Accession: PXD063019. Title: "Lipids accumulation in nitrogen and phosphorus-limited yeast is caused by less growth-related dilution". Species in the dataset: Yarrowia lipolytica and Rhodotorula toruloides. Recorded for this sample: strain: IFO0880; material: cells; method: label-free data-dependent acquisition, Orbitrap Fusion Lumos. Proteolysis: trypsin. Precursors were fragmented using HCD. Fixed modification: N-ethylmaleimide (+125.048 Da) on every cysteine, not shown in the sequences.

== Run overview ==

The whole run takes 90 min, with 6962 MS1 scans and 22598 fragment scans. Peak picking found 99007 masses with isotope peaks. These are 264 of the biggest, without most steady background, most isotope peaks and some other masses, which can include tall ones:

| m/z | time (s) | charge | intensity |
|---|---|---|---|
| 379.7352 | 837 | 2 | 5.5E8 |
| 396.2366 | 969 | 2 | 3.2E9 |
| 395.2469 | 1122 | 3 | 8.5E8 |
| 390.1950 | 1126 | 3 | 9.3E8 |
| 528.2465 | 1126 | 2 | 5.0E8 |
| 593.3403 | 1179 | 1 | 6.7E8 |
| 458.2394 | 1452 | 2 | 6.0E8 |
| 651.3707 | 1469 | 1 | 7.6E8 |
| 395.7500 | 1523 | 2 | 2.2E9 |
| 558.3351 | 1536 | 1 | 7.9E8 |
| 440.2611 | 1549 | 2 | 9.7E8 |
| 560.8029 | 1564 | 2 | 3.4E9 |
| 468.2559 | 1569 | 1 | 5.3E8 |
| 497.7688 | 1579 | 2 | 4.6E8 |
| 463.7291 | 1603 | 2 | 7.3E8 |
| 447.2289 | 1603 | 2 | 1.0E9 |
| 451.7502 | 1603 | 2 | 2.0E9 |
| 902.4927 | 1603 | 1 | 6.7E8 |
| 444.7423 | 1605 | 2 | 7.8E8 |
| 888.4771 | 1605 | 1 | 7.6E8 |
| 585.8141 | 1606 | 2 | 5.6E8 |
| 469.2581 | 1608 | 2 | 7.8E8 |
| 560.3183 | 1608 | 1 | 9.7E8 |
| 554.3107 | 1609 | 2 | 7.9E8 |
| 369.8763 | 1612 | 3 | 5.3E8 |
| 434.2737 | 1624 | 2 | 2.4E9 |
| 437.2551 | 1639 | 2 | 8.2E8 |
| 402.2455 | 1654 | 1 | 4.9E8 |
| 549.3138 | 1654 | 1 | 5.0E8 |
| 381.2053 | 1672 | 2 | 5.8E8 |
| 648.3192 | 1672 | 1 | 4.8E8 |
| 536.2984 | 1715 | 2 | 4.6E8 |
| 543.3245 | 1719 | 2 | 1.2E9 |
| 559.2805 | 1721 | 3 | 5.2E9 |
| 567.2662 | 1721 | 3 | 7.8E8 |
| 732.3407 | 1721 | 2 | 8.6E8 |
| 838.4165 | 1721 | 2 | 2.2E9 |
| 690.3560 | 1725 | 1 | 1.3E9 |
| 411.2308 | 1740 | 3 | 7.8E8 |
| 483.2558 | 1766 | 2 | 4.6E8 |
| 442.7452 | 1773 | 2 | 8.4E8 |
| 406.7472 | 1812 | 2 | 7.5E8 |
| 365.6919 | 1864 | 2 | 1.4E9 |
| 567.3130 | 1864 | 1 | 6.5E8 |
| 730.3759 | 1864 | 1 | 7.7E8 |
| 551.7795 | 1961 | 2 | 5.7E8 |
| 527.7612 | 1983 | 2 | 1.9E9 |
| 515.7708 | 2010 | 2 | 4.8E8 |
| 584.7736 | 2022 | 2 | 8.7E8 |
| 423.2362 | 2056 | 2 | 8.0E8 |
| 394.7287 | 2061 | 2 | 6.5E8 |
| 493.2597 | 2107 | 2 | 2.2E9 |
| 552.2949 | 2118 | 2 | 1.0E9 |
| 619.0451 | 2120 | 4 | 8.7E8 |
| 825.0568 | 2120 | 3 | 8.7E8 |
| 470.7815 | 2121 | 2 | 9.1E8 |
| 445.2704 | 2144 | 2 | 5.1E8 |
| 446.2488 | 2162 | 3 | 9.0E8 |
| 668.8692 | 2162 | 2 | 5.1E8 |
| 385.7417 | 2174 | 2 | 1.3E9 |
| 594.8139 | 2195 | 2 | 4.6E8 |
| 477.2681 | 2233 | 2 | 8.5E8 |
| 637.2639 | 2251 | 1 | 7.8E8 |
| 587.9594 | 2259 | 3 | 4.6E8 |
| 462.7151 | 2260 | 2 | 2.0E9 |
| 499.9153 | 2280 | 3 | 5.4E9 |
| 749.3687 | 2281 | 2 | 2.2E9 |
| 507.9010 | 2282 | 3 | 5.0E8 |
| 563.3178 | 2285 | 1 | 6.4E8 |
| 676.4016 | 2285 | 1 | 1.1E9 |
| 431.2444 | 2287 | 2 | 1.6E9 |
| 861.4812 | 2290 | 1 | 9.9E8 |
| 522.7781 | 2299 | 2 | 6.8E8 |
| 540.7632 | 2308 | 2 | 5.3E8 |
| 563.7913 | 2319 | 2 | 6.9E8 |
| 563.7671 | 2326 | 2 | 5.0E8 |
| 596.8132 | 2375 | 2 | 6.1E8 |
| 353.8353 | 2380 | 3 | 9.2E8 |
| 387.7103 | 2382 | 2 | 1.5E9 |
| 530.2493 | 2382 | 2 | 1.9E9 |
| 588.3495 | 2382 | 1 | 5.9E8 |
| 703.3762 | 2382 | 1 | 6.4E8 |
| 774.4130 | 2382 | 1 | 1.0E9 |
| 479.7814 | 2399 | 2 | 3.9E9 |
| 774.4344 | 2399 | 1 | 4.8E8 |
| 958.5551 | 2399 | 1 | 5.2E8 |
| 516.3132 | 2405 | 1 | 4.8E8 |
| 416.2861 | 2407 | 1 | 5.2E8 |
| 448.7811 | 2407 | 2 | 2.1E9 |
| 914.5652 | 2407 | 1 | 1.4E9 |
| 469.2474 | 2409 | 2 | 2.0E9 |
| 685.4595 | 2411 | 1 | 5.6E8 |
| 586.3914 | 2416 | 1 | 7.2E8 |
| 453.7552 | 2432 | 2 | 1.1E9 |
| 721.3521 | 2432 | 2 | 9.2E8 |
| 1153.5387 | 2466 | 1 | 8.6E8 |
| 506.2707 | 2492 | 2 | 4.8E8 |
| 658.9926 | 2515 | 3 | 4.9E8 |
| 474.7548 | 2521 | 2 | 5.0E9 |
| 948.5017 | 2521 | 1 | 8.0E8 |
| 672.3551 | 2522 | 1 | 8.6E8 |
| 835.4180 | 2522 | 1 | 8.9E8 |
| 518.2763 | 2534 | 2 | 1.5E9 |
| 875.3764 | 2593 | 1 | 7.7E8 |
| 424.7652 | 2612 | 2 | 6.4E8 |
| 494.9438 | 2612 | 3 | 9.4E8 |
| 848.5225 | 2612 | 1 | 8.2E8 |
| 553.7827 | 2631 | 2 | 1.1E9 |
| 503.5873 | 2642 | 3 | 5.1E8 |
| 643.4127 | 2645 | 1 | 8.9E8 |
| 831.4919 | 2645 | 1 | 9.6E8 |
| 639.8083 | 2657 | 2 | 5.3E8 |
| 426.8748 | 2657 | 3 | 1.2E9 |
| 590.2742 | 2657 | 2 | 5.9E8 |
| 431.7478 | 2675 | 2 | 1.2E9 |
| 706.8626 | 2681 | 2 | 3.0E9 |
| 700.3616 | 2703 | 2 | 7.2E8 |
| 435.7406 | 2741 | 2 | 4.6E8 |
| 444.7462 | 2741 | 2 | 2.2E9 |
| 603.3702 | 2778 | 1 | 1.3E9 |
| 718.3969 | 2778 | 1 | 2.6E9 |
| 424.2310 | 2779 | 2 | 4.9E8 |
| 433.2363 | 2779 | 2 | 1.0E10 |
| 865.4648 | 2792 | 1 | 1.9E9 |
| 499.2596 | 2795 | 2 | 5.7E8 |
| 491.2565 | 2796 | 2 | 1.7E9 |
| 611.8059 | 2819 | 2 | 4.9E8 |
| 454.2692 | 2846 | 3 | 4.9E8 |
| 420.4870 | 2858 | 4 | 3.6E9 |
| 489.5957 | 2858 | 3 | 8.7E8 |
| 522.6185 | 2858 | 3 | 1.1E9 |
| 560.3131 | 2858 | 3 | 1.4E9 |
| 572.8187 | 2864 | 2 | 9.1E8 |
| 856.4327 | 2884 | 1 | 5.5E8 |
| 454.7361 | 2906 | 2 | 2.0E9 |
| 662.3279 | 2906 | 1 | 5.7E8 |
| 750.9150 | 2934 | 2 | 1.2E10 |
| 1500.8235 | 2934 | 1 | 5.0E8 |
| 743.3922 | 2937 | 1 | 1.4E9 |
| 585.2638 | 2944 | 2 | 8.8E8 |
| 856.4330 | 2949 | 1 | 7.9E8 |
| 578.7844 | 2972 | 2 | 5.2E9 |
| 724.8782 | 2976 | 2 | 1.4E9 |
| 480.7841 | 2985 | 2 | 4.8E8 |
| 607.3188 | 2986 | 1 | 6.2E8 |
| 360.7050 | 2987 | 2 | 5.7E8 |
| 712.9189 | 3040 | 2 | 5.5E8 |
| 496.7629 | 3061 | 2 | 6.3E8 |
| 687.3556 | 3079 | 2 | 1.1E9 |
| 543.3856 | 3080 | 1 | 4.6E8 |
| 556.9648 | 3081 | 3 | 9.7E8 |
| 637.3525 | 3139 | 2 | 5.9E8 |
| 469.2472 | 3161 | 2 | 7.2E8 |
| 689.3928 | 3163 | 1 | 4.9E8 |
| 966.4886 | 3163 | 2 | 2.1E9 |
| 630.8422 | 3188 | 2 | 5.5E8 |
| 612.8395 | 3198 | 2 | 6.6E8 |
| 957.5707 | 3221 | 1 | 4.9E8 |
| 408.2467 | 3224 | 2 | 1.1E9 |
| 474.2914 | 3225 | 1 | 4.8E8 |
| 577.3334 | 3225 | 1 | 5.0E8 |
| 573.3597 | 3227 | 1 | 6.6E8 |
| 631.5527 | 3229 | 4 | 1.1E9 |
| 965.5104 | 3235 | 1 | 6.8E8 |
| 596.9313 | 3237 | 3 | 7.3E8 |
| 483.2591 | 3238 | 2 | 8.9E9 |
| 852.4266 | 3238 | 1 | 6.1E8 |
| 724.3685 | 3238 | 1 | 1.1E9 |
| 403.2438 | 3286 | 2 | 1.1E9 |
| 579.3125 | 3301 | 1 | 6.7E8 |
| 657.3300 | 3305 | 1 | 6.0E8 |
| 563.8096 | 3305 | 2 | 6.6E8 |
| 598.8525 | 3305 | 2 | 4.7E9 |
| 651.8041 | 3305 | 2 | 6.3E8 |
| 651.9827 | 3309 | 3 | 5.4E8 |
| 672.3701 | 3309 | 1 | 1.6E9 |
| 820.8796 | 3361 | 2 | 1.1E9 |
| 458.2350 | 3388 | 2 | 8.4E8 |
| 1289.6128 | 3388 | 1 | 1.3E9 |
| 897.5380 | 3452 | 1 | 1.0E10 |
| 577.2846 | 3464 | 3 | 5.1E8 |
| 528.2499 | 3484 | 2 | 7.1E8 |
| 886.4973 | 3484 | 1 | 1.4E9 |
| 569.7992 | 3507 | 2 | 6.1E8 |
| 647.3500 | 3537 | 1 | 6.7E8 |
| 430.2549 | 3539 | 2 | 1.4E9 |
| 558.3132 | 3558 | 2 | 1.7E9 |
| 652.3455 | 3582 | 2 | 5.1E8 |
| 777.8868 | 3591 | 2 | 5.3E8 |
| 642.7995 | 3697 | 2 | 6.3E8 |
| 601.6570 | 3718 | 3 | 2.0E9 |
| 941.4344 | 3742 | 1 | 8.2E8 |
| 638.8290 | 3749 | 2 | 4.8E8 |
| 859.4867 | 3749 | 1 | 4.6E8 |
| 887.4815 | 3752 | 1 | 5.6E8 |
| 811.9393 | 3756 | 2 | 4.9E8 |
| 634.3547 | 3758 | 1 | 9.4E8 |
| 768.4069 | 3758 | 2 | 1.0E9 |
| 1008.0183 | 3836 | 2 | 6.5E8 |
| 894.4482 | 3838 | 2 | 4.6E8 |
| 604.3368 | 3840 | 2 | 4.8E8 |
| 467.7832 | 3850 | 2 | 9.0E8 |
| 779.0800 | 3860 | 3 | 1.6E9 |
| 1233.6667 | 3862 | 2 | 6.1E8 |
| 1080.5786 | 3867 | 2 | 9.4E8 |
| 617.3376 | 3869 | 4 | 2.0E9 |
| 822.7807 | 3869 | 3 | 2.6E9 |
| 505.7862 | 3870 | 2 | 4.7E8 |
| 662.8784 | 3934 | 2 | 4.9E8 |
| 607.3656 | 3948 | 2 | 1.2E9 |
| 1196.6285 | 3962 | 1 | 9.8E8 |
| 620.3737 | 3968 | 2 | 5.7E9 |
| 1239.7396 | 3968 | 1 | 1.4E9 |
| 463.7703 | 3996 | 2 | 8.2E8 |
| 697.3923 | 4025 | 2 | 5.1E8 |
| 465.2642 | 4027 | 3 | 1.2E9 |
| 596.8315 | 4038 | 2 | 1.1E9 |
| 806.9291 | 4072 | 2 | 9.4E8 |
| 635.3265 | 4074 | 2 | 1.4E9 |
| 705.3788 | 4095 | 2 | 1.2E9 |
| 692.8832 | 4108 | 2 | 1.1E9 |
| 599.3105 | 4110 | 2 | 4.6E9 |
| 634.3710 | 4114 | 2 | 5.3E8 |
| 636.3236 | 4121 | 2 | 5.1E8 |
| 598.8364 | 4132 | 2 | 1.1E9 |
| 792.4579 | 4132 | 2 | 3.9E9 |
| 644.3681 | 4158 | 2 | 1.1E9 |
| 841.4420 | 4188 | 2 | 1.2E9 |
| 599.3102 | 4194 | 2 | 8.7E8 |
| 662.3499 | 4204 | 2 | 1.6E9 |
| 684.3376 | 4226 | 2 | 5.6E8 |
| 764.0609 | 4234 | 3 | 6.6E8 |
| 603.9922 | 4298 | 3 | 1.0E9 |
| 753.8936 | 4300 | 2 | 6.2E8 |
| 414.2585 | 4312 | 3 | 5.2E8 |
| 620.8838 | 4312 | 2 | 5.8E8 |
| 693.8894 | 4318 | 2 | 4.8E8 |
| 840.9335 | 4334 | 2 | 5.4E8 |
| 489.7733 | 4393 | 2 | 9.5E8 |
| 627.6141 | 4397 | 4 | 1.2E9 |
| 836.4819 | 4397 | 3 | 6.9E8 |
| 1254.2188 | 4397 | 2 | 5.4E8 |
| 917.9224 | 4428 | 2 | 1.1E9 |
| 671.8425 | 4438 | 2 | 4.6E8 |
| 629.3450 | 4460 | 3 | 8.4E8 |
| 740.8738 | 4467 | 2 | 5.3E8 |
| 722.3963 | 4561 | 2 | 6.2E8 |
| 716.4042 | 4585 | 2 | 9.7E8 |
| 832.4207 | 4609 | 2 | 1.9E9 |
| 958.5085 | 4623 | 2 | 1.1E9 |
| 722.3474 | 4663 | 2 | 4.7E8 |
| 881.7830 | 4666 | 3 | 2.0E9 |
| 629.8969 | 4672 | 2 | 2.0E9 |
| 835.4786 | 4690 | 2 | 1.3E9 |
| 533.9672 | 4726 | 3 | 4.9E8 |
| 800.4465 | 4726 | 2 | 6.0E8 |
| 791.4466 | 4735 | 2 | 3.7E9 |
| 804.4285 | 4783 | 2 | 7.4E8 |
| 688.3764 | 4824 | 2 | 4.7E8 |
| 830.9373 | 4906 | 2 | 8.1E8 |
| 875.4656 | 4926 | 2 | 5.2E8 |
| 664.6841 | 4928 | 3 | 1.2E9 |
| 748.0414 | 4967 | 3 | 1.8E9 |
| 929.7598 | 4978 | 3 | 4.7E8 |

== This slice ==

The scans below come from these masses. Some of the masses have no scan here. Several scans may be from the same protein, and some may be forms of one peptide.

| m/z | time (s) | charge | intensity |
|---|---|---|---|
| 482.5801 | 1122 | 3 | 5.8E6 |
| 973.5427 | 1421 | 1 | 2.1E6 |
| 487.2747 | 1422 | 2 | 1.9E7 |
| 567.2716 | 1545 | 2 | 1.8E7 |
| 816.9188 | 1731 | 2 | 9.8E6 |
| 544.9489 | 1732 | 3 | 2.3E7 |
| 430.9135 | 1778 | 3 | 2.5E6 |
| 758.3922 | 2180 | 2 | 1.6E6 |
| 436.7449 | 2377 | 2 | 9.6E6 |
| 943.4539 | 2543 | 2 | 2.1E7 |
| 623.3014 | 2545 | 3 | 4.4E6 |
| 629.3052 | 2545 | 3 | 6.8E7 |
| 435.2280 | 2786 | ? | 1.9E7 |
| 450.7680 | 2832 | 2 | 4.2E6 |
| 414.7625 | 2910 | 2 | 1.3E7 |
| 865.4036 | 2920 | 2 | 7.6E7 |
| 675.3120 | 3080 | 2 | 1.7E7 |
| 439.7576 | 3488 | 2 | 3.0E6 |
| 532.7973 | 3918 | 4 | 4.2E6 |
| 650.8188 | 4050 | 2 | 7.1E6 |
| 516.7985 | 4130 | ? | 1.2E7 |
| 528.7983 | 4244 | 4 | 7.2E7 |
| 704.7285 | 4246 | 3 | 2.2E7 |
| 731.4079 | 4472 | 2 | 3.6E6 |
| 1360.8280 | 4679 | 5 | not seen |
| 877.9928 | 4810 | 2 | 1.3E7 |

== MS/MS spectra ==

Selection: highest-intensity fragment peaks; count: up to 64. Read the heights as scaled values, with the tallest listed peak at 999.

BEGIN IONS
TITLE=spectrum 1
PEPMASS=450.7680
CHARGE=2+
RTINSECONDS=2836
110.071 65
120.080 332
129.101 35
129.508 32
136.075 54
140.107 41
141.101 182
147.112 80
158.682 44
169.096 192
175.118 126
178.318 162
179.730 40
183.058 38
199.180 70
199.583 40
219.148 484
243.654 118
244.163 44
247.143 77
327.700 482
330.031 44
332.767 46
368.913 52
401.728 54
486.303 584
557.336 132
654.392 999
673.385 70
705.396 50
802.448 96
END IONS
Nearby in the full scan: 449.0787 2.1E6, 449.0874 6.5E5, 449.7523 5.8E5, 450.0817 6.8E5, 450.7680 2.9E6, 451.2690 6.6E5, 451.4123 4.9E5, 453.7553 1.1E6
Labelled peaks:
175.118	y1 +R
486.303	y4 +PTL
243.654	y4++
557.336	y5 +A
654.392	y6 +P
327.700	y6++
247.143	b2 +FV
219.148	a2
141.101	int(PA-CO)
169.096	int(PA)
120.080	F immonium
Call: FVPAPTLR, probability 0.80; else other, probability 0.20

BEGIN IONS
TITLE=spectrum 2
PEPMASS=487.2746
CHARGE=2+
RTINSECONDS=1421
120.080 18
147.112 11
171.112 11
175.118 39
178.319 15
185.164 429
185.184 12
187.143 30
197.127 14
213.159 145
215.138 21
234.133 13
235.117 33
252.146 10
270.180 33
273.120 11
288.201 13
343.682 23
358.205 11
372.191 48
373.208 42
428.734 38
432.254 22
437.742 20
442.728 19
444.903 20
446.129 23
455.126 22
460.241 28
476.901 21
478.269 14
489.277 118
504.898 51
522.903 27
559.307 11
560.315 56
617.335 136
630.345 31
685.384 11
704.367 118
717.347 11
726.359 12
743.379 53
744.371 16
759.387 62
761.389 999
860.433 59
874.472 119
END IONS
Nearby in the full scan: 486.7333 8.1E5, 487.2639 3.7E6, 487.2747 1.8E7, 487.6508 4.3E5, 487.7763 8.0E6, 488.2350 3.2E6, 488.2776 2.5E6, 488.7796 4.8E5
Labelled peaks:
175.118	y1 +R
432.254	y4 +GTV
489.277	y5 +G
560.315	y6 +A
617.335	y7 +G
704.367	y8 +S
761.389	y9 +G
874.472	y10 +L
437.742	y10++
213.159	b2 +VL
270.180	b3 +G
358.205	y3-NH3
343.682	y8-H2O++
743.379	y9-H2O
372.191	y9-H2O++
428.734	y10-H2O++
185.164	a2
478.269	precursor-H2O++
171.112	int(LG)
273.120	int(GSGA)
Call: VLGSGAGGTVR, probability 0.99

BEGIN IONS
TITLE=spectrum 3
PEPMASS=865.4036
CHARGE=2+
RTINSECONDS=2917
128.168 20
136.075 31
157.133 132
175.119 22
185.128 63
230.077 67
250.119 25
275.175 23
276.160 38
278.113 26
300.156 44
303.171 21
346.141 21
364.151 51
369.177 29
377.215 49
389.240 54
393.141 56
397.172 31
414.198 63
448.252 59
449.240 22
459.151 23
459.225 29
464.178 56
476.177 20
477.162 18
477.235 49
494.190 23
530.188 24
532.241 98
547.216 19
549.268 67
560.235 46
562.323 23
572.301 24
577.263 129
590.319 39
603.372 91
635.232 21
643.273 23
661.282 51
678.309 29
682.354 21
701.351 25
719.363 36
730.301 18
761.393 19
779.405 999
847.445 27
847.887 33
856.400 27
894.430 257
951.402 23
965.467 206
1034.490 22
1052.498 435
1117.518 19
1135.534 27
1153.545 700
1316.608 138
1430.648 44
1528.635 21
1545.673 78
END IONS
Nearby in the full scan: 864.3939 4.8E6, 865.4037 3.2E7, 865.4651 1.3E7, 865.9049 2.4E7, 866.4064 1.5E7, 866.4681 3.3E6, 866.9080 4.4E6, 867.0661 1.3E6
Labelled peaks:
175.119	y1 +R
377.215	y3 +TT
448.252	y4 +A
682.354	y6 +SF
779.405	y7 +P
894.430	y8 +D
965.467	y9 +A
1052.498	y10 +S
1153.545	y11 +T
1316.608	y12 +Y
1430.648	y13 +N
1545.673	y14 +D
185.128	b2 +AI
300.156	b3 +D
414.198	b4 +N
577.263	b5 +Y
678.309	b6 +T
951.402	b9 +SAD
761.393	y7-H2O
1034.490	y10-H2O
1135.534	y11-H2O
397.172	b4-NH3
560.235	b5-NH3
661.282	b6-NH3
157.133	a2
549.268	a5
856.400	precursor-H2O++
230.077	int(DN)
250.119	int(NY-CO)
278.113	int(NY)
393.141	int(DNY)
494.190	int(DNYT)
136.075	Y immonium
Call: AIDNYTSADPSFATTR, probability 0.99

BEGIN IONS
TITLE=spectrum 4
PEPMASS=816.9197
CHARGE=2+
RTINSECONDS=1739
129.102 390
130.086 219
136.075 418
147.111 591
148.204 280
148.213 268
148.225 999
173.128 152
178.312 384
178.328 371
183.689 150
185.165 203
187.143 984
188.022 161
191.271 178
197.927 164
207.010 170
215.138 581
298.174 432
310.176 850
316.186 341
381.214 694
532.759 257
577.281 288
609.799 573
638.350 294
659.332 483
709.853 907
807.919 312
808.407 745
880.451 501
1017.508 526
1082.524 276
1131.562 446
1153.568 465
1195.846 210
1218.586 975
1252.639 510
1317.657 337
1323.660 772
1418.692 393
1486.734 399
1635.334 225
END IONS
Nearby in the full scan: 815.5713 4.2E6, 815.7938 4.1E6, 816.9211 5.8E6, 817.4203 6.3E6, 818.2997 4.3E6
Labelled peaks:
147.111	y1 +K
310.176	y2 +Y
381.214	y3 +A
638.350	y6 +SAV
880.451	y8 +NQ
1017.508	y9 +H
1131.562	y10 +N
1218.586	y11 +S
609.799	y11++
1317.657	y12 +V
659.332	y12++
1418.692	y13 +T
709.853	y13++
215.138	b2 +TL
316.186	b3 +T
1082.524	b10
1153.568	b11 +A
577.281	b11++
1252.639	b12 +V
1323.660	b13 +A
1486.734	b14 +Y
129.102	y1-H2O
130.086	y1-NH3
298.174	b3-H2O
532.759	b10-H2O++
187.143	a2
807.919	precursor-H2O++
808.407	precursor-NH3++
136.075	Y immonium
Call: TLTVSNHNQSAVAYK, probability 0.99

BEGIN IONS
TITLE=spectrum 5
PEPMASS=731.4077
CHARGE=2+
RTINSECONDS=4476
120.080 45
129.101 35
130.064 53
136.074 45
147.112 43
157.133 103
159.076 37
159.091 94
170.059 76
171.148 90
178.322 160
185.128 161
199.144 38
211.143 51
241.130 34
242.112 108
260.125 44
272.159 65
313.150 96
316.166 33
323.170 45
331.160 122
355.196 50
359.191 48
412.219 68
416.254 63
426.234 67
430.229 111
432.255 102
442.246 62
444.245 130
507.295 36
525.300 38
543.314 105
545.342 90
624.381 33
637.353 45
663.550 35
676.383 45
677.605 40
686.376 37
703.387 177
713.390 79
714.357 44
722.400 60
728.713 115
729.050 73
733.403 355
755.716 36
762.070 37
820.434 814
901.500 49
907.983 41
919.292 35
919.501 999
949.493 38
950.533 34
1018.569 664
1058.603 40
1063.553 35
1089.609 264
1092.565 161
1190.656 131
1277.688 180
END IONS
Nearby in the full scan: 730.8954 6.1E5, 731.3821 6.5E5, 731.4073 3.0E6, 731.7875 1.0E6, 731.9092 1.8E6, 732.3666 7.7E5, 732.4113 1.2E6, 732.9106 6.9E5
Labelled peaks:
432.255	y4
545.342	y5 +L
676.383	y6 +M
733.403	y7 +G
820.434	y8 +S
919.501	y9 +V
1018.569	y10 +V
1089.609	y11 +A
1190.656	y12 +T
1277.688	y13 +S
185.128	b2 +IA
272.159	b3 +S
444.245	b5 +TA
543.314	b6 +V
901.500	y9-H2O
355.196	b4-H2O
426.234	b5-H2O
525.300	b6-H2O
157.133	a2
722.400	precursor-H2O++
159.076	int(AS)
171.148	int(VV-CO)
199.144	int(VV)
242.112	int(AST-H2O)
260.125	int(AST)
331.160	int(ASTA)
359.191	int(STAV)
Call: IASTAVVSGMLGLSR, probability 0.99

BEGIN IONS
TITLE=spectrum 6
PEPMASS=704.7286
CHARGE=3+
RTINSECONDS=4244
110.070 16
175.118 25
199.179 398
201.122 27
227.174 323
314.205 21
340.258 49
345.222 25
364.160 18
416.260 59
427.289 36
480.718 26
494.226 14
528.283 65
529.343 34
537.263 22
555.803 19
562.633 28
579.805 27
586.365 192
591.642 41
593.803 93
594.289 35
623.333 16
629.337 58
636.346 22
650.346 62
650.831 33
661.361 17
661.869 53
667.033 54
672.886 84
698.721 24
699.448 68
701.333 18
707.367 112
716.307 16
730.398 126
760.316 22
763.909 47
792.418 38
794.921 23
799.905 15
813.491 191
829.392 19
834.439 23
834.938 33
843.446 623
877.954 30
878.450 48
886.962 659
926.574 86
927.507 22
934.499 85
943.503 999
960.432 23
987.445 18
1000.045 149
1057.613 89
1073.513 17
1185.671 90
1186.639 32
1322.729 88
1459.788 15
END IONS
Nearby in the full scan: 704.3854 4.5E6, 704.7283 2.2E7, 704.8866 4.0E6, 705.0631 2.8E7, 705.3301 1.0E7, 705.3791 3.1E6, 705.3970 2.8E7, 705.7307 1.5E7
Labelled peaks:
175.118	y1 +R
345.222	y3 +GI
416.260	y4 +A
529.343	y5 +I
586.365	y6 +G
699.448	y7 +L
813.491	y8 +N
926.574	y9 +I
1057.613	y10 +M
1185.671	y11 +Q
1322.729	y12 +H
661.869	y12++
1459.788	y13 +H
730.398	y13++
794.921	y14++ +E
843.446	y15++ +P
886.962	y16++ +S
591.642	y16+++
943.503	y17++ +L
629.337	y17+++
1000.045	y18++ +L
667.033	y18+++
227.174	b2 +LL
340.258	b3 +L
427.289	b4 +S
927.507	b8
528.283	b9++ +Q
593.803	b10++ +M
650.346	b11++ +I
707.367	b12++ +N
763.909	b13++ +L
792.418	b14++ +G
834.439	y15-H2O++
834.938	y15-NH3++
877.954	y16-H2O++
878.450	y16-NH3++
934.499	y17-H2O++
199.179	a2
698.721	precursor-H2O+++
201.122	int(LS)
314.205	int(LLS)
364.160	int(PEH)
760.316	int(PEHHQM)
110.070	H immonium
Call: LLLSPEHHQMINLGIAGIR, probability 0.99

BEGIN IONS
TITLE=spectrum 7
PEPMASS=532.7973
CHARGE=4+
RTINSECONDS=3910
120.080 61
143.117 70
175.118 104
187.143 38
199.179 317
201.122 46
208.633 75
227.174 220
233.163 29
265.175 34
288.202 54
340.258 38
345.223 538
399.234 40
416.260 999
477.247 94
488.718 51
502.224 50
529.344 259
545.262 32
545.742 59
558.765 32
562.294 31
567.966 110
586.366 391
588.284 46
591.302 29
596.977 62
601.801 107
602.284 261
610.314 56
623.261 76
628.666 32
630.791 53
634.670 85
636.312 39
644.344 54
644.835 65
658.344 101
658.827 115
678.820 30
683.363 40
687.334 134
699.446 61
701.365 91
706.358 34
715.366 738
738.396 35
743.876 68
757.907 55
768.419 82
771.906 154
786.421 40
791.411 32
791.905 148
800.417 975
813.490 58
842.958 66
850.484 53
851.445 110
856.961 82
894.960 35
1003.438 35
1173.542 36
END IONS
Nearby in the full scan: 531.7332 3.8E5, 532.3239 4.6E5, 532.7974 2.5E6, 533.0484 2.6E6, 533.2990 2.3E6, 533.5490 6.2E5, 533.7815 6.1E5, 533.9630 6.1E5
Compared with scan 6, this peptide measures about 16.00 Da heavier. The peaks in common include scan 6's b3, y1, y3, y4, y5, y6, y7 and y8. Moved by the same mass, divided by the ion's charge: scan 6's b10++ to 601.801, b11++ to 658.344, b12++ to 715.366, b13++ to 771.906, b14++ to 800.417.
Labelled peaks:
175.118	y1 +R
288.202	y2 +I
345.223	y3 +G
416.260	y4 +A
208.633	y4++
529.344	y5 +I
265.175	y5++
586.366	y6 +G
699.446	y7 +L
813.490	y8 +N
738.396	y13++
851.445	y15++ +PE
567.966	y15+++
894.960	y16++ +S
596.977	y16+++
634.670	y17+++ +L
227.174	b2 +LL
340.258	b3 +L
601.801	b10++
658.344	b11++ +I
715.366	b12++ +N
477.247	b12+++
771.906	b13++ +L
800.417	b14++ +G
856.961	b15++ +I
399.234	y4-NH3
706.358	b12-H2O++
791.411	b14-H2O++
791.905	b14-NH3++
199.179	a2
201.122	int(LS)
Call: LLLSPEHHQM[Oxidation]INLGIAGIR, probability 0.99

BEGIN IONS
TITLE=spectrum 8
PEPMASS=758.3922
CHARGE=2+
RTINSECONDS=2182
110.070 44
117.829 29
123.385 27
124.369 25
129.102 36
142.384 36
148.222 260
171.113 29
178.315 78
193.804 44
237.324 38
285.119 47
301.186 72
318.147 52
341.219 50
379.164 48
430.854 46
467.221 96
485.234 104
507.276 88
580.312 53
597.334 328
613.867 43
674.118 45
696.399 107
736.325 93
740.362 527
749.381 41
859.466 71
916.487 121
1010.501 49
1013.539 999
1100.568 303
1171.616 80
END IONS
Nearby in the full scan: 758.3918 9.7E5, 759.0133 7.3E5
Labelled peaks:
301.186	y3 +GPK
597.334	y6 +PAQ
696.399	y7 +V
859.466	y8 +Y
916.487	y9 +G
1013.539	y10 +P
507.276	y10++
1100.568	y11 +S
1171.616	y12 +A
171.113	b2 +LG
129.102	y1-H2O
580.312	y6-NH3
485.234	b6-H2O
749.381	precursor-H2O++
Call: LGSSASPGYVPAQGPK, probability 0.99

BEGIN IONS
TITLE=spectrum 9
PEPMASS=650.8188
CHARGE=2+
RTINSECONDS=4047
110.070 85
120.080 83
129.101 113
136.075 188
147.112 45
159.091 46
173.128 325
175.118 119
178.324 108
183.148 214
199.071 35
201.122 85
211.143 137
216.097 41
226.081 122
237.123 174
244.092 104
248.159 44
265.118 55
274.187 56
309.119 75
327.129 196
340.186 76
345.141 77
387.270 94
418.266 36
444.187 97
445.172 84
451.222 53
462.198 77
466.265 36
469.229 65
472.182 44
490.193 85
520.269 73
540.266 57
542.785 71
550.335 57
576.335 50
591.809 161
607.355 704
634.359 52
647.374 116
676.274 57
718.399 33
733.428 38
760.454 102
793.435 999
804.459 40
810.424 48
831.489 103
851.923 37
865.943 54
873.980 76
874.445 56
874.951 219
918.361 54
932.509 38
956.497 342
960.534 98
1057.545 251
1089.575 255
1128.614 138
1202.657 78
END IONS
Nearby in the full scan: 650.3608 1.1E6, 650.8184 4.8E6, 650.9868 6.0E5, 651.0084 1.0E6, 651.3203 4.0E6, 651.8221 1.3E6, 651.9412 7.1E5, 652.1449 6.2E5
Labelled peaks:
175.118	y1 +R
274.187	y2 +V
387.270	y3 +L
550.335	y4 +Y
607.355	y5 +G
793.435	y6 +W
956.497	y7 +Y
1057.545	y8 +T
244.092	b2 +EN
345.141	b3 +T
520.269	y8-H2O++
226.081	b2-H2O
327.129	b3-H2O
490.193	b4-H2O
676.274	b5-H2O
216.097	a2
136.075	Y immonium
159.091	W immonium
Call: ENTYWGYLVR, probability 0.99
Further peaks fit a co-eluting peptide: TYHAEDGSGVGAAVIAAMTK (3+), giving y1 147.112, y2 248.159, b2 265.118, y6 634.359, y7 733.428, y8 804.459, b9 918.361

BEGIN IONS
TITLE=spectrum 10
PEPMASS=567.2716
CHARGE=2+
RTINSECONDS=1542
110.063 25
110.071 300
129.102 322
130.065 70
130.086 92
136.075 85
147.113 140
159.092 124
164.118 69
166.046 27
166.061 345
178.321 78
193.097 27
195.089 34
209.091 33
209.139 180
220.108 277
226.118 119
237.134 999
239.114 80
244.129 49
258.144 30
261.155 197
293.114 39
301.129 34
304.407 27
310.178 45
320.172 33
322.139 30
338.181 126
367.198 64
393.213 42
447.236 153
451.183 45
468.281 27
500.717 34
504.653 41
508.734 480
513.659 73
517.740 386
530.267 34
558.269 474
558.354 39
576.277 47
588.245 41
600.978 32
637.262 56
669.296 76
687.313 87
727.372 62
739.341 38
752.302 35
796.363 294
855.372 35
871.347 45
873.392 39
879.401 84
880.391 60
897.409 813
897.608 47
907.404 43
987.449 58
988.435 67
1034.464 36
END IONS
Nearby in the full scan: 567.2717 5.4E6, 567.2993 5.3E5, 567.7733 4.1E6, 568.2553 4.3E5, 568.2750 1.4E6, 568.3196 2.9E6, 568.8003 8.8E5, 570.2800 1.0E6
Labelled peaks:
147.113	y1 +K
261.155	y2 +N
447.236	y3 +W
576.277	y4 +E
739.341	y5 +Y
796.363	y6 +G
897.409	y7 +T
1034.464	y8 +H
517.740	y8++
237.134	b2 +VH
338.181	b3 +T
558.269	b5 +GY
687.313	b6 +E
873.392	b7 +W
987.449	b8 +N
129.102	y1-H2O
130.086	y1-NH3
244.129	y2-NH3
879.401	y7-H2O
880.391	y7-NH3
508.734	y8-H2O++
320.172	b3-H2O
669.296	b6-H2O
855.372	b7-H2O
209.139	a2
239.114	int(HT)
293.114	int(YE)
301.129	int(WN)
322.139	int(TGY)
451.183	int(TGYE)
110.071	H immonium
136.075	Y immonium
159.092	W immonium
Call: VHTGYEWNK, probability 0.99

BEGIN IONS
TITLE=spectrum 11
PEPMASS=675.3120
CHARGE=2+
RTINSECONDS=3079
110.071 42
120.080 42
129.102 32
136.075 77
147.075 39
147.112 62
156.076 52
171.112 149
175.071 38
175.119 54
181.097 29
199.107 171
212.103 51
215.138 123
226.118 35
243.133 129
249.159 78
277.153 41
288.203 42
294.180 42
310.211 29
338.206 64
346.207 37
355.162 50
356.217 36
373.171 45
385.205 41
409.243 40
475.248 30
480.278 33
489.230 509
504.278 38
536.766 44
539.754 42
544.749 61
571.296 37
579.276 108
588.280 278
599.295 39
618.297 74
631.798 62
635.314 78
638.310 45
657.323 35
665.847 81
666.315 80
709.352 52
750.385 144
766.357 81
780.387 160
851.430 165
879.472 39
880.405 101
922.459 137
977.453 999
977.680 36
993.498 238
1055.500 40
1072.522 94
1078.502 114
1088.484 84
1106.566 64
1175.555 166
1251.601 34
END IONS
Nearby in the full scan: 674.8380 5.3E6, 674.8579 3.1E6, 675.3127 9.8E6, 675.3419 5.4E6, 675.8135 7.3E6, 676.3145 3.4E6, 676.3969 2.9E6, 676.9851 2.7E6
Labelled peaks:
175.119	y1 +R
288.203	y2 +L
504.278	y4 +SE
635.314	y5 +M
766.357	y6 +M
880.405	y7 +N
977.453	y8 +P
489.230	y8++
1078.502	y9 +T
539.754	y9++
1175.555	y10 +P
588.280	y10++
631.798	y11++ +S
175.071	b2 +SS
373.171	b4 +PT
579.276	y10-H2O++
355.162	b4-H2O
147.075	a2
171.112	int(PT-CO)
181.097	int(PT-H2O)
199.107	int(PT)
212.103	int(PN)
215.138	int(EL-CO)
243.133	int(EL)
Call: SSPTPNMMSELR, probability 0.99

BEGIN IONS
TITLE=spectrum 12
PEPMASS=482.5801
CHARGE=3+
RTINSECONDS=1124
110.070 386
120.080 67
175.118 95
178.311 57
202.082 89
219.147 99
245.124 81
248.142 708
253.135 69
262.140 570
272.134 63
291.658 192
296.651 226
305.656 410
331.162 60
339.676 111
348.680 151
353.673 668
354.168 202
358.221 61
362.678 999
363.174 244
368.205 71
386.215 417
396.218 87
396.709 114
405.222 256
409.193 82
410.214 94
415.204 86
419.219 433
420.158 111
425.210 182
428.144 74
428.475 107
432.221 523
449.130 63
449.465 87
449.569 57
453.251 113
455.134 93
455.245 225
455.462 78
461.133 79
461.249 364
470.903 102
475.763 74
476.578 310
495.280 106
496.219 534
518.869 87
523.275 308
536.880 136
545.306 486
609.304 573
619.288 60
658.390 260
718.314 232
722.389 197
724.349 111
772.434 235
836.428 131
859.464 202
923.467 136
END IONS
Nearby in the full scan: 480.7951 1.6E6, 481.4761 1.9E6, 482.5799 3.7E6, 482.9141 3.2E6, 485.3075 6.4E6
Labelled peaks:
175.118	y1 +R
496.219	y4 +SM[Oxidation]S
609.304	y5 +L
722.389	y6 +L
836.428	y7 +N
923.467	y8 +S
386.215	b4
523.275	b5 +H
262.140	b5++
305.656	b6++ +S
724.349	b7 +N
362.678	b7++
419.219	b8++ +L
475.763	b9++ +L
245.124	y2-NH3
432.221	y4-CH4SO
545.306	y5-CH4SO
658.390	y6-CH4SO
772.434	y7-CH4SO
859.464	y8-CH4SO
368.205	b4-H2O
253.135	b5-H2O++
296.651	b6-H2O++
353.673	b7-H2O++
354.168	b7-NH3++
410.214	b8-H2O++
358.221	a4
495.280	a5
461.249	precursor-CH4SO+++
476.578	precursor-H2O+++
202.082	int(SN)
110.070	H immonium
Call: RAASHSNLLSM[Oxidation]SR, probability 0.99

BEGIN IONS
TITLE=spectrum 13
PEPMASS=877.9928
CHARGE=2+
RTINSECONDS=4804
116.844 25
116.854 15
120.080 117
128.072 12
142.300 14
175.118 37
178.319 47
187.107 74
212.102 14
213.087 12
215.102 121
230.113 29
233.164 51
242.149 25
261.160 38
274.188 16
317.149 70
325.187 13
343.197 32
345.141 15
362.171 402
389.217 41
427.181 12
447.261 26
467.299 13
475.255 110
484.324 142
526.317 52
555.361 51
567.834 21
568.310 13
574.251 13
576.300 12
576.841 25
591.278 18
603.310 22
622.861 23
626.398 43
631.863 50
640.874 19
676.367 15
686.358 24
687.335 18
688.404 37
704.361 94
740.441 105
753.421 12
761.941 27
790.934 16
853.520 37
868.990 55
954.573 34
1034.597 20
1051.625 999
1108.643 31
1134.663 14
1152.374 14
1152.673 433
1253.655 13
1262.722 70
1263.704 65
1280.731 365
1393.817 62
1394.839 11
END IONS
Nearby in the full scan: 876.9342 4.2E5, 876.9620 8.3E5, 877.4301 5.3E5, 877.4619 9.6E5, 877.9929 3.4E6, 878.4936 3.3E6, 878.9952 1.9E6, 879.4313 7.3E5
Labelled peaks:
175.118	y1 +R
274.188	y2 +V
484.324	y4 +PI
555.361	y5 +A
626.398	y6 +A
740.441	y7 +N
853.520	y8 +L
954.573	y9 +T
1051.625	y10 +P
526.317	y10++
1152.673	y11 +T
576.841	y11++
1280.731	y12 +Q
640.874	y12++
1393.817	y13 +I
215.102	b2 +DV
362.171	b3 +F
475.255	b4 +I
603.310	b5 +Q
704.361	b6 +T
467.299	y4-NH3
1034.597	y10-NH3
1134.663	y11-H2O
567.834	y11-H2O++
1262.722	y12-H2O
1263.704	y12-NH3
631.863	y12-H2O++
688.404	y13-H2O++
761.941	y14-H2O++
687.335	b6-NH3
1253.655	b12-H2O
187.107	a2
447.261	a4
676.367	a6
868.990	precursor-H2O++
212.102	int(QT-H2O)
230.113	int(QT)
233.164	int(FI-CO)
242.149	int(IQ)
261.160	int(FI)
325.187	int(IQT-H2O)
343.197	int(IQT)
389.217	int(FIQ)
568.310	int(PTLNAA)
120.080	F immonium
Call: DVFIQTPTLNAAPIVR, probability 0.99

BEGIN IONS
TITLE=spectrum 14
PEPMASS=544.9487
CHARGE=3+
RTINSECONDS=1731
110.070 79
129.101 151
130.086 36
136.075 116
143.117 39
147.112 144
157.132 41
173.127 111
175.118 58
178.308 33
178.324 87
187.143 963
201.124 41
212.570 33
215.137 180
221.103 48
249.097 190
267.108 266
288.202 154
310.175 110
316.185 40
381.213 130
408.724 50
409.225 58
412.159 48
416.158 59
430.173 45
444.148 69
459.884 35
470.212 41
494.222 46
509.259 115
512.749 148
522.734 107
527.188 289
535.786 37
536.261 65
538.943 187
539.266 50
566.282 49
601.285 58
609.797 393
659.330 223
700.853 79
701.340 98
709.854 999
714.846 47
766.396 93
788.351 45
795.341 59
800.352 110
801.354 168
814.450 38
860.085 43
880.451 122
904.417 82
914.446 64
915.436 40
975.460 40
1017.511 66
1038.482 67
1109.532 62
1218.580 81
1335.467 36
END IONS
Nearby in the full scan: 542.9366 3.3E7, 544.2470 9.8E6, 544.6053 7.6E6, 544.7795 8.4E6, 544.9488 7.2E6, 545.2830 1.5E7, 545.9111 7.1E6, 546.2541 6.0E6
Same neutral mass as scan 4, in a different charge state and at about the same time. Shared peaks include scan 4's y2, y3, y8, y9, y11, y11++, y12++ and y13++.
Labelled peaks:
147.112	y1 +K
310.175	y2 +Y
381.213	y3 +A
880.451	y8
1017.511	y9 +H
509.259	y9++
566.282	y10++ +N
1218.580	y11 +S
609.797	y11++
659.330	y12++ +V
709.854	y13++ +T
215.137	b2 +TL
316.185	b3 +T
129.101	y1-H2O
130.086	y1-NH3
601.285	y11-NH3++
700.853	y13-H2O++
701.340	y13-NH3++
187.143	a2
538.943	precursor-H2O+++
173.127	int(TV-CO)
201.124	int(TV)
110.070	H immonium
136.075	Y immonium
Call: TLTVSNHNQSAVAYK, probability 0.99

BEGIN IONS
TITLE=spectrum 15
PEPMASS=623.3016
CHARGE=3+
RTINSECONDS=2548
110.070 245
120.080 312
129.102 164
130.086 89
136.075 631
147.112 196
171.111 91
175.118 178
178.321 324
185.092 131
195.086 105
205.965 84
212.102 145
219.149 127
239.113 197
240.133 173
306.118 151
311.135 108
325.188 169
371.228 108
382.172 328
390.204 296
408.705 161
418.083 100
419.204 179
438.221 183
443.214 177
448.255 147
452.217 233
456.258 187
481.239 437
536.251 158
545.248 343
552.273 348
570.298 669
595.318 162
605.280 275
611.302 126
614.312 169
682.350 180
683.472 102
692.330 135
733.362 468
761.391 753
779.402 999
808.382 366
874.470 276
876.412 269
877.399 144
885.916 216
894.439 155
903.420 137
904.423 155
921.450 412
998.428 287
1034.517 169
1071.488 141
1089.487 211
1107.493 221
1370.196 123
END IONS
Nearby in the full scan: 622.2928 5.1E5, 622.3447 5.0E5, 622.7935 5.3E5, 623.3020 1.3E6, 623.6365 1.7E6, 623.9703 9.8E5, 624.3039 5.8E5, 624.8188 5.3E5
Relative to scan 3, this peptide measures about 138.09 Da heavier. The peaks in common include that scan's y1, y4, y6, y7 and y8. Moved by the same mass: that scan's b9 to 1089.487 (b10 here).
Labelled peaks:
175.118	y1 +R
448.255	y4 +ATT
595.318	y5 +F
682.350	y6 +S
779.402	y7 +P
390.204	y7++
894.439	y8 +D
456.258	b4
570.298	b5 +N
733.362	b6 +Y
408.705	b7++ +T[Dehydrated]
903.420	b8 +S
452.217	b8++
1089.487	b10 +AD
545.248	b10++
761.391	y7-H2O
876.412	y8-H2O
877.399	y8-NH3
443.214	b8-H2O++
1071.488	b10-H2O
536.251	b10-H2O++
185.092	int(PS)
120.080	F immonium
136.075	Y immonium
904.423	b8 isotope
Call: RAIDNYT[Dehydrated]SADPSFATTR, probability 0.70; else RAIDNYTS[Dehydrated]ADPSFATTR, probability 0.10; else RAIDNYTSAD[Dehydrated]PSFATTR, probability 0.10

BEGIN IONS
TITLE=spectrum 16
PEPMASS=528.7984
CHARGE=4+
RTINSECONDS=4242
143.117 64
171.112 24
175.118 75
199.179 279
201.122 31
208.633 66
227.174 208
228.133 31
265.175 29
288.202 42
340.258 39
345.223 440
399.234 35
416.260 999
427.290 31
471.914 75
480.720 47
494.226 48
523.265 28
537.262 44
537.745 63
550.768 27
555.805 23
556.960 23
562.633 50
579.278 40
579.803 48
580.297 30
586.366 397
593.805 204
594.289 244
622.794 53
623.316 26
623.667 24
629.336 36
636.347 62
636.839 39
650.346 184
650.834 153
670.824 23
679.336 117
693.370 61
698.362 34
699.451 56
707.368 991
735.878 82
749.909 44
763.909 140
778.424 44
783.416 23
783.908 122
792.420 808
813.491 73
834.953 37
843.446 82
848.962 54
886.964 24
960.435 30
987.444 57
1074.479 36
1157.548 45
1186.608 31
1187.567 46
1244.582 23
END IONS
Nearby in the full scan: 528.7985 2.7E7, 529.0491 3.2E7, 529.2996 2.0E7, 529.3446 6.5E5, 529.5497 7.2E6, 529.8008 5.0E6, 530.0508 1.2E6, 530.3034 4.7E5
The same neutral mass as scan 6, in a different charge state and at about the same time. The peaks in common include scan 6's y3, y4, y6, y7, y8, y15++, y16++ and y17+++.
Labelled peaks:
175.118	y1 +R
288.202	y2 +I
345.223	y3 +G
416.260	y4 +A
208.633	y4++
265.175	y5++ +I
586.366	y6 +G
699.451	y7 +L
813.491	y8 +N
843.446	y15++
562.633	y15+++
886.964	y16++ +S
629.336	y17+++ +L
227.174	b2 +LL
340.258	b3 +L
427.290	b4 +S
1186.608	b10
593.805	b10++
650.346	b11++ +I
707.368	b12++ +N
471.914	b12+++
763.909	b13++ +L
792.420	b14++ +G
848.962	b15++ +I
399.234	y4-NH3
698.362	b12-H2O++
783.416	b14-H2O++
783.908	b14-NH3++
199.179	a2
143.117	int(LG-CO)
171.112	int(LG)
201.122	int(LS)
228.133	int(IN)
Call: LLLSPEHHQMINLGIAGIR, probability 0.99

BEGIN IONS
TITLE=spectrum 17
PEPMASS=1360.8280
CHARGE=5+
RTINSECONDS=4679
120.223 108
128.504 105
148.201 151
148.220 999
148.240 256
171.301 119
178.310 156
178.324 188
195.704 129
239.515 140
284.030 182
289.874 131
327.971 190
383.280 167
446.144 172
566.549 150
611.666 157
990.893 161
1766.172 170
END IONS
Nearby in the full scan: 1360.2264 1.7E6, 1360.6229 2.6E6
Labelled peaks: no assignments
Call: unidentified

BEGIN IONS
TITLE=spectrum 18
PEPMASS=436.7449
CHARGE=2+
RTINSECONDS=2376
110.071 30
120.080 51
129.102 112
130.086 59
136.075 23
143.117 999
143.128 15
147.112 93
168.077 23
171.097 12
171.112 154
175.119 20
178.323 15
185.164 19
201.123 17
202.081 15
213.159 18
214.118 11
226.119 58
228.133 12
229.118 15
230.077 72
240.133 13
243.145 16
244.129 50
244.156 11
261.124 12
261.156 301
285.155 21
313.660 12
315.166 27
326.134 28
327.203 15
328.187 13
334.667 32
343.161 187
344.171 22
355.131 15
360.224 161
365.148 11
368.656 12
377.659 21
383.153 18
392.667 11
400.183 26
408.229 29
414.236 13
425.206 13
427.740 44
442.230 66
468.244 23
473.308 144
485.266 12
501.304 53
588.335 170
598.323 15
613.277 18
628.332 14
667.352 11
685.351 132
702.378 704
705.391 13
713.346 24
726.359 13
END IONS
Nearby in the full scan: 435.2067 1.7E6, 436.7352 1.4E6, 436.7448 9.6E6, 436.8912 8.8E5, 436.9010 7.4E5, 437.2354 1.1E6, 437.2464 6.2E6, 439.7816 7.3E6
Labelled peaks:
147.112	y1 +K
261.156	y2 +N
360.224	y3 +V
473.308	y4 +L
588.335	y5 +D
702.378	y6 +N
171.112	b2 +GL
285.155	b3 +N
400.183	b4 +D
129.102	y1-H2O
130.086	y1-NH3
243.145	y2-H2O
244.129	y2-NH3
685.351	y6-NH3
383.153	b4-NH3
143.117	a2
427.740	precursor-H2O++
185.164	int(LV-CO)
201.123	int(DL-CO)
202.081	int(ND-CO)
213.159	int(LV)
214.118	int(VN)
228.133	int(LN)
229.118	int(DL)
230.077	int(ND)
327.203	int(LVN)
328.187	int(DLV)
343.161	int(LND)
442.230	int(NDLV)
Call: GLNDLVNK, probability 0.99

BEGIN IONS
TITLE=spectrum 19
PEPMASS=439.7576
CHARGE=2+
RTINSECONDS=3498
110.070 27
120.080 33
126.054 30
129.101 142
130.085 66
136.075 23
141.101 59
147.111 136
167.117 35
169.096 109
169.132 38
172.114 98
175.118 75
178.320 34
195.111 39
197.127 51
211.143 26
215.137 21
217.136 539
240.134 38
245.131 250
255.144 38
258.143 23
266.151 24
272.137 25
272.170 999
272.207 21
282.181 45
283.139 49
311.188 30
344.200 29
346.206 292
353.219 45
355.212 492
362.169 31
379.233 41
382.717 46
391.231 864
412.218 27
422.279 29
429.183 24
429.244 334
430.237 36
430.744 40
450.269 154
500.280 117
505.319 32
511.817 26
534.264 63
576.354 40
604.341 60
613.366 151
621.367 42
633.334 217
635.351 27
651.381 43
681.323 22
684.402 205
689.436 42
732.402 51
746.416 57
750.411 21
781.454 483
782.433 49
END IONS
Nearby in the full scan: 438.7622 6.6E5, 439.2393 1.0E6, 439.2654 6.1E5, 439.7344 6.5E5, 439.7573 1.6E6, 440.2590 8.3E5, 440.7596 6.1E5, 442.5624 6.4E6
Labelled peaks:
175.118	y1 +R
272.170	y2 +P
500.280	y4 +DL
613.366	y5 +L
684.402	y6 +A
781.454	y7 +P
391.231	y7++
195.111	b2 +PP
266.151	b3 +A
379.233	b4 +L
255.144	y2-NH3
382.717	y7-NH3++
167.117	a2
141.101	int(PA-CO)
169.096	int(PA)
211.143	int(LP)
282.181	int(PAL)
Call: PPALDLPR, probability 0.99

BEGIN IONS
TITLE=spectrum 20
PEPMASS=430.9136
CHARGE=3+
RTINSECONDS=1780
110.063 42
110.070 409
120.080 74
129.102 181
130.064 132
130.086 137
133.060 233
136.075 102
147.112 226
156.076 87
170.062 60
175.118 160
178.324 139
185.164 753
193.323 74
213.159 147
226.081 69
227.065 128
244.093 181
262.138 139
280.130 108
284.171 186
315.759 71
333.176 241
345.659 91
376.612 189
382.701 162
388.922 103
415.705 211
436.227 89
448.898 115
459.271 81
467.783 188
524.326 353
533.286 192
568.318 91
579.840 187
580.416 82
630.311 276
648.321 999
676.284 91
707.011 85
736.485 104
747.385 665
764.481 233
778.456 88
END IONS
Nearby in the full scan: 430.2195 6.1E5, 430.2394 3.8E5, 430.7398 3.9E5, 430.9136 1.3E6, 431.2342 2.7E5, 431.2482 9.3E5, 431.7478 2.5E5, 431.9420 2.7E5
Labelled peaks:
147.112	y1 +K
284.171	y2 +H
568.318	y5 +NAV
778.456	y7 +PL
467.783	y8++ +R
524.326	y9++ +I
244.093	b2 +DQ
129.102	y1-H2O
130.086	y1-NH3
459.271	y8-NH3++
579.840	y10-NH3++
226.081	b2-H2O
227.065	b2-NH3
110.070	H immonium
Call: DQIRPLNAVHK, probability 0.98

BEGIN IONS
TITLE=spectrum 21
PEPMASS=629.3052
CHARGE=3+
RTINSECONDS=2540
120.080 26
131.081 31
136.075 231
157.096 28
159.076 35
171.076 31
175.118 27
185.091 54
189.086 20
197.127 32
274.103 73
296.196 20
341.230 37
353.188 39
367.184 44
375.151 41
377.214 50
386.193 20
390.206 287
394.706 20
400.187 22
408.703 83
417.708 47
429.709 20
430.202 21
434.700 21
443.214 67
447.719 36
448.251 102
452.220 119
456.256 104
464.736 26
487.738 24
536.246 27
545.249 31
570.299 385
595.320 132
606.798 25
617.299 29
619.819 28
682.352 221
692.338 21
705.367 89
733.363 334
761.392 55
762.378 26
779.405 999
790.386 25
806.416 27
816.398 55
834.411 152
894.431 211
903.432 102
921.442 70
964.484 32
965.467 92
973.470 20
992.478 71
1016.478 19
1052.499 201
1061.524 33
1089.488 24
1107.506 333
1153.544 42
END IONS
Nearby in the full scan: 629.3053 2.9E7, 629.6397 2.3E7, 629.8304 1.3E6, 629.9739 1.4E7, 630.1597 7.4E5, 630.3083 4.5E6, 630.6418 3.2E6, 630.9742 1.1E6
Against scan 3, the neutral mass is about 156.10 Da heavier. The peaks in common include scan 3's y3, y4, y6, y7, y8, y9, y10 and y11. Shifted by that mass: that scan's b2 to 341.230 (b3 here), b3 to 456.256 (b4 here), b4 to 570.299 (b5 here), b5 to 733.363 (b6 here), b6 to 834.411 (b7 here).
Labelled peaks:
175.118	y1 +R
377.214	y3 +TT
448.251	y4 +A
595.320	y5 +F
682.352	y6 +S
779.405	y7 +P
390.206	y7++
894.431	y8 +D
447.719	y8++
965.467	y9 +A
1052.499	y10 +S
1153.544	y11 +T
341.230	b3 +RAI
456.256	b4 +D
570.299	b5 +N
733.363	b6 +Y
367.184	b6++
834.411	b7 +T
417.708	b7++
921.442	b8 +S
992.478	b9 +A
1107.506	b10 +D
761.392	y7-H2O
762.378	y7-NH3
816.398	b7-H2O
408.703	b7-H2O++
903.432	b8-H2O
452.220	b8-H2O++
487.738	b9-H2O++
1089.488	b10-H2O
545.249	b10-H2O++
705.367	a6
806.416	a7
964.484	a9
131.081	int(SA-CO)
157.096	int(PS-CO)
159.076	int(SA)
171.076	int(TS-H2O)
185.091	int(PS)
189.086	int(TS)
274.103	int(SAD)
375.151	int(TSAD)
120.080	F immonium
136.075	Y immonium
Call: RAIDNYTSADPSFATTR, probability 0.99

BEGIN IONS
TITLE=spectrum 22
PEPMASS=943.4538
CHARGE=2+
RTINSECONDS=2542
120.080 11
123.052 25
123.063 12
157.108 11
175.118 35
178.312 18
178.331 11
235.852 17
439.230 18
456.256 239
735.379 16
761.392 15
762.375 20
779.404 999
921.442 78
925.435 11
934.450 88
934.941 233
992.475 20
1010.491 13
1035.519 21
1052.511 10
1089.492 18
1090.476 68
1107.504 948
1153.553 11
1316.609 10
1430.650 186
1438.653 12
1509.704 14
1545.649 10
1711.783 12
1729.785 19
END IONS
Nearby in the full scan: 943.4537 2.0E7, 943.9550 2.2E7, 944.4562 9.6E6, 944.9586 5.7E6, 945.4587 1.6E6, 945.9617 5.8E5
The same neutral mass as scan 21, at another charge and at about the same time. Recurring here: that scan's b4, b8, b9, b10, y1, y7, y10 and y11.
Labelled peaks:
175.118	y1 +R
779.404	y7
1052.511	y10 +SAD
1153.553	y11 +T
1316.609	y12 +Y
1430.650	y13 +N
1729.785	y16 +AID
456.256	b4
921.442	b8
992.475	b9 +A
1107.504	b10 +D
1438.653	b13 +PSF
1509.704	b14 +A
1711.783	b16 +TT
157.108	y1-H2O
761.392	y7-H2O
762.375	y7-NH3
439.230	b4-NH3
1089.492	b10-H2O
1090.476	b10-NH3
934.450	precursor-H2O++
934.941	precursor-NH3++
120.080	F immonium
Call: RAIDNYTSADPSFATTR, probability 0.99

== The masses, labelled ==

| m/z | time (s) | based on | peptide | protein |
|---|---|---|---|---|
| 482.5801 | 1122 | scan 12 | RAASHSNLLSM[Oxidation]SR | non-specific serine/threonine protein kinase (A0A0K3CGR2) |
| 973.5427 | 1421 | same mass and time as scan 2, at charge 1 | VLGSGAGGTVR | non-specific serine/threonine protein kinase (A0A0K3CGR2) |
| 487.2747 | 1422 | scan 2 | VLGSGAGGTVR | non-specific serine/threonine protein kinase (A0A0K3CGR2) |
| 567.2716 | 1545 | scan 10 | VHTGYEWNK | Splicing factor Cactin (A0A0K3C928) |
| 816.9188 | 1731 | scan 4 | TLTVSNHNQSAVAYK | PapD-like protein (A0A0K3CPZ4) |
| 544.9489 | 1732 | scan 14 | TLTVSNHNQSAVAYK | PapD-like protein (A0A0K3CPZ4) |
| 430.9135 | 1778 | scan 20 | DQIRPLNAVHK | PLD phosphodiesterase domain-containing protein (A0A2T0A0C4) |
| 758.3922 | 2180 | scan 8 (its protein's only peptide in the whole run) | LGSSASPGYVPAQGPK | Proteophosphoglycan ppg4 (A0A0K3CKF4) (rests on one peptide) |
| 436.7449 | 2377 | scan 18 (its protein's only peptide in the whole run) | GLNDLVNK | Methionine aminopeptidase 2 (A0A0K3C6Y3) (rests on one peptide) |
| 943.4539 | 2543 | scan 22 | RAIDNYTSADPSFATTR | RHTO0S09e03862g1_1 (A0A061B4J3) |
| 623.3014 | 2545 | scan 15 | RAIDNYT[Dehydrated]SADPSFATTR (site uncertain) | RHTO0S09e03862g1_1 (A0A061B4J3) |
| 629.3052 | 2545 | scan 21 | RAIDNYTSADPSFATTR | RHTO0S09e03862g1_1 (A0A061B4J3) |
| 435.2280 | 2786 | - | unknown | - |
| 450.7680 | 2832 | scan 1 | FVPAPTLR (uncertain) | RHTO0S07e05600g1_1 (A0A061AZE2), if the peptide is right |
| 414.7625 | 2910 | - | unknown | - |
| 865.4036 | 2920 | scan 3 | AIDNYTSADPSFATTR | RHTO0S09e03862g1_1 (A0A061B4J3) |
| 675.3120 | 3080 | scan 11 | SSPTPNMMSELR | BY PROTMAP: gi|472586165|gb|EMS23693.1| transcription factor (Snd1/p100) [Rhodosporidium toruloides NP11] gi|647397749|emb|CDR40985.1| RHTO0S05e10352g1_1 [Rhodosporidium toruloides] (A0A0K3CKV6) |
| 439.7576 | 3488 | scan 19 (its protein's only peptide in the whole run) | PPALDLPR | MFS transporter (A0A511KFG1) (rests on one peptide) |
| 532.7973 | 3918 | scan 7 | LLLSPEHHQM[Oxidation]INLGIAGIR | BY PROTMAP: gi|472586165|gb|EMS23693.1| transcription factor (Snd1/p100) [Rhodosporidium toruloides NP11] gi|647397749|emb|CDR40985.1| RHTO0S05e10352g1_1 [Rhodosporidium toruloides] (A0A0K3CKV6) |
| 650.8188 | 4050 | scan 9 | ENTYWGYLVR | RHTO0S07e05600g1_1 (A0A061AZE2) |
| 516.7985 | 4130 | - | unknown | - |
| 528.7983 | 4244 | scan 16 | LLLSPEHHQMINLGIAGIR | BY PROTMAP: gi|472586165|gb|EMS23693.1| transcription factor (Snd1/p100) [Rhodosporidium toruloides NP11] gi|647397749|emb|CDR40985.1| RHTO0S05e10352g1_1 [Rhodosporidium toruloides] (A0A0K3CKV6) |
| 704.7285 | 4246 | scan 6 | LLLSPEHHQMINLGIAGIR | BY PROTMAP: gi|472586165|gb|EMS23693.1| transcription factor (Snd1/p100) [Rhodosporidium toruloides NP11] gi|647397749|emb|CDR40985.1| RHTO0S05e10352g1_1 [Rhodosporidium toruloides] (A0A0K3CKV6) |
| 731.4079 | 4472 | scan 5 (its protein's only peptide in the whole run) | IASTAVVSGMLGLSR | PDH1 (rests on one peptide) |
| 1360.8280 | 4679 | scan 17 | unknown | - |
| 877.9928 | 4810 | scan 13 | DVFIQTPTLNAAPIVR | PLD phosphodiesterase domain-containing protein (A0A2T0A0C4) |

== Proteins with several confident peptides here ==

- Scans 2 and 12: 2 peptides of non-specific serine/threonine protein kinase (FGENESH: predicted gene_9.86, A0A0K3CGR2). These scans cover residues 261-273 and 388-398 of its 893 residues.
- Scans 3, 15, 21 and 22: 2 peptides of RHTO0S09e03862g1_1 (FGENESH: predicted gene_11.186, A0A061B4J3). These scans cover residues 218-234 of its 289 residues.
- Scans 6, 7, 11 and 16: 2 peptides of BY PROTMAP: gi|472586165|gb|EMS23693.1| transcription factor (Snd1/p100) [Rhodosporidium toruloides NP11] gi|647397749|emb|CDR40985.1| RHTO0S05e10352g1_1 [Rhodosporidium toruloides] (FGENESH: predicted gene_12.290, A0A0K3CKV6). These scans cover residues 214-232 and 335-346 of its 935 residues.
- Scans 13 and 20: 2 peptides of PLD phosphodiesterase domain-containing protein (AAT19DRAFT_10310, A0A2T0A0C4). These scans cover residues 705-720 and 789-799 of its 893 residues.